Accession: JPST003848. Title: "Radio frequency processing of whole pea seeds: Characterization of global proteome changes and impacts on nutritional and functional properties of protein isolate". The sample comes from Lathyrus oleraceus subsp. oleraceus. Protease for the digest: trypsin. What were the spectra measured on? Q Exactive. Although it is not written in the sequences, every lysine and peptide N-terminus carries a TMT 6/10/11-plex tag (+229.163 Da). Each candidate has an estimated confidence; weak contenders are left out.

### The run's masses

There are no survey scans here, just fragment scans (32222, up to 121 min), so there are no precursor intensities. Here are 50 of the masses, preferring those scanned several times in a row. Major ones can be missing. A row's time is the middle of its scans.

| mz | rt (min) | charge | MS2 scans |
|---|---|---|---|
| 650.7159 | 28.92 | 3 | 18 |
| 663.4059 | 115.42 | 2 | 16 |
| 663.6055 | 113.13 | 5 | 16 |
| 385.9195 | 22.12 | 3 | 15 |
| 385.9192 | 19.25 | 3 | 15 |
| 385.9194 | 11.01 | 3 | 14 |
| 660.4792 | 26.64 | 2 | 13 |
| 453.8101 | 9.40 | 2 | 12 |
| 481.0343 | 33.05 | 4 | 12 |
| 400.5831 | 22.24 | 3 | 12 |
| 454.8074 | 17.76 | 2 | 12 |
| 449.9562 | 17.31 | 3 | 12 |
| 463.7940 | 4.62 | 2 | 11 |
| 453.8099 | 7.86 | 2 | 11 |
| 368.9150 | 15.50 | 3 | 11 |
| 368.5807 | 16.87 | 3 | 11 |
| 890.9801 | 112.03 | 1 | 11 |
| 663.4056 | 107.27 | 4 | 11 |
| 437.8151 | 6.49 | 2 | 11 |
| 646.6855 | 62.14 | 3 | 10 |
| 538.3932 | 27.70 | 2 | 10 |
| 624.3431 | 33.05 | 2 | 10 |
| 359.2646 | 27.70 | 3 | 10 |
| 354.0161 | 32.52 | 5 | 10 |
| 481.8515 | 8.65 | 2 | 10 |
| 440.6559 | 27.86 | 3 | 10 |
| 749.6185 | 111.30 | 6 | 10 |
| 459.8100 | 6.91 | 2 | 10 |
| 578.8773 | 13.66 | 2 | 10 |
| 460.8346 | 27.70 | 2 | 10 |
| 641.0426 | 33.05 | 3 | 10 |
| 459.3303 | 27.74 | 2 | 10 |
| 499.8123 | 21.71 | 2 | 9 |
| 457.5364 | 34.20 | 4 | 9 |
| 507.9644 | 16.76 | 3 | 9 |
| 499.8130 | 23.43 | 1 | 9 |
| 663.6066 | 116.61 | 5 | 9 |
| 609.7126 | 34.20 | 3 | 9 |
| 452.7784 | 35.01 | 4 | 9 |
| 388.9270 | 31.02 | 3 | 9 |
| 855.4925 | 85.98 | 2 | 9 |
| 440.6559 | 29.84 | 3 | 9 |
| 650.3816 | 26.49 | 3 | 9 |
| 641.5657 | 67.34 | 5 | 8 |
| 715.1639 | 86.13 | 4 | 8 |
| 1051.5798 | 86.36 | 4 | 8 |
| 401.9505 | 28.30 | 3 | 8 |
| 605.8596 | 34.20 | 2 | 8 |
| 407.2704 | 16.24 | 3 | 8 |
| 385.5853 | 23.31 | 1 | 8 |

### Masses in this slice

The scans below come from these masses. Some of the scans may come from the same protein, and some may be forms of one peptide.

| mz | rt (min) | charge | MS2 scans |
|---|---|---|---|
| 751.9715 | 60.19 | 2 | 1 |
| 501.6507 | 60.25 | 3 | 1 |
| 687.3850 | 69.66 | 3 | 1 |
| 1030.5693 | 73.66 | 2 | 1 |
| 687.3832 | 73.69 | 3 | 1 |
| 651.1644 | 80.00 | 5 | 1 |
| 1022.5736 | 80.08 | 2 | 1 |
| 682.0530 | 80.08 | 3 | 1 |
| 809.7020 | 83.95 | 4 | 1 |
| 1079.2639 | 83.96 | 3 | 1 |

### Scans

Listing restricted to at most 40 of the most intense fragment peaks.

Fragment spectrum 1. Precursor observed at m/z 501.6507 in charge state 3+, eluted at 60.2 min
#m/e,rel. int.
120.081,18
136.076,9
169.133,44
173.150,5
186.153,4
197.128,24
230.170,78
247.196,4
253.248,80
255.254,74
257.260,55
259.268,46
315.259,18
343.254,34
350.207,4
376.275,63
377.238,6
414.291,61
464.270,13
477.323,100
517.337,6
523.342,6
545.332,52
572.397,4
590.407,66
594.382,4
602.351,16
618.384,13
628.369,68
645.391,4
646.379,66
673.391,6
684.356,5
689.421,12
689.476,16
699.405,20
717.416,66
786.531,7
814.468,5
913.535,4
Shortlist:
1. IAMTAPVITK: 99%
Ion assignments: y1 = 376.275 | y2 = 477.323 | y3 = 590.407 | y4 = 689.476 | y5 = 786.531 | b1 = 343.254 | b2 = 414.291 | b3 = 545.332 | b4 = 646.379 | b5 = 717.416 | b6 = 814.468 | b7 = 913.535 | y3-H2O = 572.397 | b4-H2O = 628.369 | b5-H2O = 699.405 | a1 = 315.259 | a3 = 517.337 | a4 = 618.384 | a5 = 689.421 | internal PV-CO = 169.133 | internal PV = 197.128 | tag ion = 230.170

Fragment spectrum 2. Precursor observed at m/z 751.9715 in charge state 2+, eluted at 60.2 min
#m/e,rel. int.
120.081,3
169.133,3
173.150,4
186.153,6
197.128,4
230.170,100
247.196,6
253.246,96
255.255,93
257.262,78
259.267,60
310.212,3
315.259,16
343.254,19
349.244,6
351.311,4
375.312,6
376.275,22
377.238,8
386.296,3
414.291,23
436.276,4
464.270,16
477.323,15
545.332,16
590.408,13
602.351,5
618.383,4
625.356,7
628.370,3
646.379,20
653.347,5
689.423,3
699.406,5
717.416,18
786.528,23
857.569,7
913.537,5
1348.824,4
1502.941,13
The same neutral mass as scan 1, in a different charge state and at about the same time. Shared peaks include that scan's b3, b4, b5, b7, y1, y2, y3 and y5.
Shortlist:
1. IAMTAPVITK: 99%
Ion assignments: y1 = 376.275 | y2 = 477.323 | y3 = 590.408 | y5 = 786.528 | y6 = 857.569 | b1 = 343.254 | b2 = 414.291 | b3 = 545.332 | b4 = 646.379 | b5 = 717.416 | b7 = 913.537 | b4-H2O = 628.370 | b5-H2O = 699.406 | a1 = 315.259 | a2 = 386.296 | a4 = 618.383 | a5 = 689.423 | precursor = 1502.941 | internal PVI = 310.212 | tag ion = 230.170

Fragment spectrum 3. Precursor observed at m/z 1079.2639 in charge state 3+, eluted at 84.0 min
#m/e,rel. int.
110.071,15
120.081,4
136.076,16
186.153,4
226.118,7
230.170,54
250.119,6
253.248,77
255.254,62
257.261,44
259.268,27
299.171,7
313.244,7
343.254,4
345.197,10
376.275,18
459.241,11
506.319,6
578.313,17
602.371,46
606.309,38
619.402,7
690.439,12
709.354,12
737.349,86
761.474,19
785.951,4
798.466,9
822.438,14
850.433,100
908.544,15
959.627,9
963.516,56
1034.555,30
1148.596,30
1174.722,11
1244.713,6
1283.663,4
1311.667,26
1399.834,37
Shortlist:
1. DGGFMILANYIGALGNPQNTKPEK: 99%
Ion assignments: y1 = 376.275 | y3 = 602.371 | y4 = 959.627 | y6 = 1174.722 | y8 = 1399.834 | y10++ = 785.951 | b1 = 345.197 | b3 = 459.241 | b4 = 606.309 | b5 = 737.349 | b6 = 850.433 | b7 = 963.516 | b8 = 1034.555 | b9 = 1148.596 | b10 = 1311.667 | a4 = 578.313 | a5 = 709.354 | a6 = 822.438 | a10 = 1283.663 | internal PQ = 226.118 | internal LAN = 299.171 | internal PQNTK = 798.466 | imm F = 120.081 | imm Y = 136.076 | tag ion = 230.170

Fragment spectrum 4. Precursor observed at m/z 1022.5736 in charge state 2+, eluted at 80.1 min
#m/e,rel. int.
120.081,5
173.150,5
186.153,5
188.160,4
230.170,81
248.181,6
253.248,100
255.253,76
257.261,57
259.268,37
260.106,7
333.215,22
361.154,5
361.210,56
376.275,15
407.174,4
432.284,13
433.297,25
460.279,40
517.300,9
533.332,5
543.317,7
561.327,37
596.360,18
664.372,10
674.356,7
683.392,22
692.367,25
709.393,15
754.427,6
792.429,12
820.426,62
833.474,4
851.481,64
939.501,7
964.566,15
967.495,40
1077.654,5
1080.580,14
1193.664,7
Shortlist:
1. MVTMQFILPASYGK: 99%
Ion assignments: y1 = 376.275 | y2 = 433.297 | y3 = 596.360 | y4 = 683.392 | y5 = 754.427 | y6 = 851.481 | y7 = 964.566 | y8 = 1077.654 | b1 = 361.210 | b2 = 460.279 | b3 = 561.327 | b4 = 692.367 | b5 = 820.426 | b6 = 967.495 | b7 = 1080.580 | b8 = 1193.664 | y6-H2O = 833.474 | b3-H2O = 543.317 | b4-H2O = 674.356 | a1 = 333.215 | a2 = 432.284 | a3 = 533.332 | a4 = 664.372 | a5 = 792.429 | a6 = 939.501 | internal MQ = 260.106 | internal TMQ = 361.154 | internal MQF = 407.174 | imm F = 120.081 | tag ion = 230.170

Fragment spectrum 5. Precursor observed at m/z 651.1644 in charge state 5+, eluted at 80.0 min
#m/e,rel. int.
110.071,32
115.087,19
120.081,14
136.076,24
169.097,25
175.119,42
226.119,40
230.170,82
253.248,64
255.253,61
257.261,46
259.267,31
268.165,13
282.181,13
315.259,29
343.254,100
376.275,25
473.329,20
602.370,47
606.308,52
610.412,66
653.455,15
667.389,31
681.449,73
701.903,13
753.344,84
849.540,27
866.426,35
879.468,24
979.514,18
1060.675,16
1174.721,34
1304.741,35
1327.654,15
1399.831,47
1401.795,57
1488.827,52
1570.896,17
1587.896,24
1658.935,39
Against scan 3, the neutral mass is about 16.02 Da heavier. Shared peaks include that scan's b4, y1, y3, y6 and y8. Moved by the same mass: that scan's b7 to 979.514, b10 to 1327.654.
Shortlist:
1. DGGFM[Oxidation]ILANYIGALGNPQNTKPEK: 90%
Ion assignments: y1 = 376.275 | y3 = 602.370 | y5 = 1060.675 | y6 = 1174.721 | y8 = 1399.831 | y10 = 1570.896 | b4 = 606.308 | b5 = 753.344 | b6 = 866.426 | b7 = 979.514 | b10 = 1327.654 | imm F = 120.081 | imm Y = 136.076 | tag ion = 230.170

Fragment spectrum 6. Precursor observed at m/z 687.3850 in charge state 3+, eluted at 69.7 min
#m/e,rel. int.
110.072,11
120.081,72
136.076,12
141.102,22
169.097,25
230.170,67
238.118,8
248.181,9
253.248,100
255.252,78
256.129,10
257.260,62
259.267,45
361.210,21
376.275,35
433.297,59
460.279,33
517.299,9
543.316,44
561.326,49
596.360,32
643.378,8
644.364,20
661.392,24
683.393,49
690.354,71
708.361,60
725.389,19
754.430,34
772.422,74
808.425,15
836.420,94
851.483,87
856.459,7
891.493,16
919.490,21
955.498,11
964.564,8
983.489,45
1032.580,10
Compared with scan 4, this peptide measures about 16.00 Da heavier. Shared peaks include that scan's b3, y1, y2, y3, y4, y5, y6 and y7. Moved by the same mass: scan 4's b4 to 708.361, b5 to 836.420, b6 to 983.489.
Shortlist:
1. MVTM[Oxidation]QFILPASYGK: 99%
Ion assignments: y1 = 376.275 | y2 = 433.297 | y3 = 596.360 | y4 = 683.393 | y5 = 754.430 | y6 = 851.483 | y7 = 964.564 | b1 = 361.210 | b2 = 460.279 | b3 = 561.326 | b4 = 708.361 | b5 = 836.420 | b6 = 983.489 | b3-H2O = 543.316 | b4-CH4SO = 644.364 | b4-H2O = 690.354 | b5-CH4SO = 772.422 | b6-CH4SO = 919.490 | b7-CH4SO = 1032.580 | a5 = 808.425 | a6 = 955.498 | internal PA-CO = 141.102 | internal PA = 169.097 | internal PAS-H2O = 238.118 | internal PAS = 256.129 | imm F = 120.081 | imm Y = 136.076 | tag ion = 230.170

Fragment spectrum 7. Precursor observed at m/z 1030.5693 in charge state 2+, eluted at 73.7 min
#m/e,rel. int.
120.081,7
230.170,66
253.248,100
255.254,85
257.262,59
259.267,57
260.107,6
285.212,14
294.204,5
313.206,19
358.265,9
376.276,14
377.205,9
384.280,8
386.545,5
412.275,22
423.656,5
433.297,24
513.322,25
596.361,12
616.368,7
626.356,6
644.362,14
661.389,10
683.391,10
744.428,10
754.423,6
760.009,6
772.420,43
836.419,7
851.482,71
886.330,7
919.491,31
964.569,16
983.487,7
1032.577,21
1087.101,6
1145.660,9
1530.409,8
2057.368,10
Same neutral mass as scan 6, in a different charge state, but 4 min later. A modification may sit on another residue here, which would move the fragments between the two sites. Recurring here: scan 6's b6, y1, y2, y3, y4, y5, y6 and y7.
Shortlist:
1. M[Oxidation]VTMQFILPASYGK: 95%
Ion assignments: y1 = 376.276 | y2 = 433.297 | y3 = 596.361 | y4 = 683.391 | y5 = 754.423 | y6 = 851.482 | y7 = 964.569 | b1 = 377.205 | b5 = 836.419 | b6 = 983.487 | y1-H2O = 358.265 | b2-CH4SO = 412.275 | b3-CH4SO = 513.322 | b4-CH4SO = 644.362 | b5-CH4SO = 772.420 | b6-CH4SO = 919.491 | b7-CH4SO = 1032.577 | b8-CH4SO = 1145.660 | imm F = 120.081 | tag ion = 230.170

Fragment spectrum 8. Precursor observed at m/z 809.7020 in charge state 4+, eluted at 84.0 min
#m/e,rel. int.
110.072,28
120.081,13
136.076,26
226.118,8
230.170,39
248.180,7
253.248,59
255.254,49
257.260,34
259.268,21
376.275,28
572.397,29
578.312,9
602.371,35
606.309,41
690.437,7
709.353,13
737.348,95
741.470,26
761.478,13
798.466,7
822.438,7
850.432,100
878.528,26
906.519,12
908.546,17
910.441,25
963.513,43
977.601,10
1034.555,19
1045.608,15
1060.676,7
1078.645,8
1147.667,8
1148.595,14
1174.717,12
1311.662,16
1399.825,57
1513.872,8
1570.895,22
Same neutral mass as scan 3, in a different charge state and at about the same time. Recurring here: that scan's b7, b8, b9, b10, y1, y3, y6 and y8.
Shortlist:
1. DGGFMILANYIGALGNPQNTKPEK: 99%
Ion assignments: y1 = 376.275 | y3 = 602.371 | y5 = 1060.676 | y6 = 1174.717 | y8 = 1399.825 | y9 = 1513.872 | y10 = 1570.895 | y13++ = 906.519 | b4 = 606.309 | b5 = 737.348 | b6 = 850.432 | b7 = 963.513 | b8 = 1034.555 | b9 = 1148.595 | b10 = 1311.662 | a4 = 578.312 | a5 = 709.353 | a6 = 822.438 | internal PQ = 226.118 | internal PQNTK = 798.466 | imm F = 120.081 | imm Y = 136.076 | tag ion = 230.170

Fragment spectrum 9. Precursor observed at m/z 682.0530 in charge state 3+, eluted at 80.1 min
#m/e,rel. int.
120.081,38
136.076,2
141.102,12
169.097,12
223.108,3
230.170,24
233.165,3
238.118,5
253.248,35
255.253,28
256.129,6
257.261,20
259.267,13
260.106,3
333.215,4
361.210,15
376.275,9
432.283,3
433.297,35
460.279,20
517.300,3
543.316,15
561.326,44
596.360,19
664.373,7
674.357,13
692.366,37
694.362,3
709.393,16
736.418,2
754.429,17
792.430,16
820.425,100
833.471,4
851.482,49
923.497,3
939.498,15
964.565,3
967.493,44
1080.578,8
The same neutral mass as scan 4, at another charge and at about the same time. Shared peaks include that scan's b6, b7, y1, y2, y3, y5, y6 and y7.
Shortlist:
1. MVTMQFILPASYGK: 99%
Ion assignments: y1 = 376.275 | y2 = 433.297 | y3 = 596.360 | y5 = 754.429 | y6 = 851.482 | y7 = 964.565 | b1 = 361.210 | b2 = 460.279 | b3 = 561.326 | b4 = 692.366 | b5 = 820.425 | b6 = 967.493 | b7 = 1080.578 | y5-H2O = 736.418 | y6-H2O = 833.471 | b3-H2O = 543.316 | b4-H2O = 674.357 | a1 = 333.215 | a2 = 432.283 | a4 = 664.373 | a5 = 792.430 | a6 = 939.498 | internal PA-CO = 141.102 | internal PA = 169.097 | internal PAS-H2O = 238.118 | internal PAS = 256.129 | internal MQ = 260.106 | imm F = 120.081 | imm Y = 136.076 | tag ion = 230.170

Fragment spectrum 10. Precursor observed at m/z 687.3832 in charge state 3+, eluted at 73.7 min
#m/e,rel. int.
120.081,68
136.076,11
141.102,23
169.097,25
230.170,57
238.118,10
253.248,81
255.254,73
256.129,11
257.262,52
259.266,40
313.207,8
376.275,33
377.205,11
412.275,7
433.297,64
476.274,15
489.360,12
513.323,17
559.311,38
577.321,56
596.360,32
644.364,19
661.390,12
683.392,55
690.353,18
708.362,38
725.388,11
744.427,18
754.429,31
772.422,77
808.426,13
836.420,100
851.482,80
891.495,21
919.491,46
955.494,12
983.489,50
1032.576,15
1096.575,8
Same neutral mass as scan 7, in a different charge state and at about the same time. Recurring here: that scan's b5, b6, y1, y2, y3, y4, y5 and y6.
Shortlist:
1. M[Oxidation]VTMQFILPASYGK: 99%
Ion assignments: y1 = 376.275 | y2 = 433.297 | y3 = 596.360 | y4 = 683.392 | y5 = 754.429 | y6 = 851.482 | b1 = 377.205 | b2 = 476.274 | b3 = 577.321 | b4 = 708.362 | b5 = 836.420 | b6 = 983.489 | b7 = 1096.575 | b2-CH4SO = 412.275 | b3-CH4SO = 513.323 | b3-H2O = 559.311 | b4-CH4SO = 644.364 | b4-H2O = 690.353 | b5-CH4SO = 772.422 | b6-CH4SO = 919.491 | b7-CH4SO = 1032.576 | a5 = 808.426 | a6 = 955.494 | internal PA-CO = 141.102 | internal PA = 169.097 | internal PAS-H2O = 238.118 | internal PAS = 256.129 | imm F = 120.081 | imm Y = 136.076 | tag ion = 230.170

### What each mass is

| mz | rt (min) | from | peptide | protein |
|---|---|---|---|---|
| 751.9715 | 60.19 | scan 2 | IAMTAPVITK | SOUL heme-binding family protein (A0A9D4VYD1) |
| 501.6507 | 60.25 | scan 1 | IAMTAPVITK | SOUL heme-binding family protein (A0A9D4VYD1) |
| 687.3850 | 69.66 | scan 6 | MVTM[Oxidation]QFILPASYGK | SOUL heme-binding family protein (A0A9D4VYD1) |
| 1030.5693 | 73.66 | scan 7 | M[Oxidation]VTMQFILPASYGK | SOUL heme-binding family protein (A0A9D4VYD1) |
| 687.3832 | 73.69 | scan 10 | M[Oxidation]VTMQFILPASYGK | SOUL heme-binding family protein (A0A9D4VYD1) |
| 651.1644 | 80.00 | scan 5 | DGGFM[Oxidation]ILANYIGALGNPQNTKPEK | SOUL heme-binding family protein (A0A9D4VYD1) |
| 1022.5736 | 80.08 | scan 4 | MVTMQFILPASYGK | SOUL heme-binding family protein (A0A9D4VYD1) |
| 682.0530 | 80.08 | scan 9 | MVTMQFILPASYGK | SOUL heme-binding family protein (A0A9D4VYD1) |
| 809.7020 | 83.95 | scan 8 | DGGFMILANYIGALGNPQNTKPEK | SOUL heme-binding family protein (A0A9D4VYD1) |
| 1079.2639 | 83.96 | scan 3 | DGGFMILANYIGALGNPQNTKPEK | SOUL heme-binding family protein (A0A9D4VYD1) |

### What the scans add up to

- Scans 1, 2, 3, 4, 5, 6, 7, 8, 9 and 10: 3 peptides of SOUL heme-binding family protein (KIW84_076631, A0A9D4VYD1). These scans cover residues 79-112 and 132-145 of its 227 residues.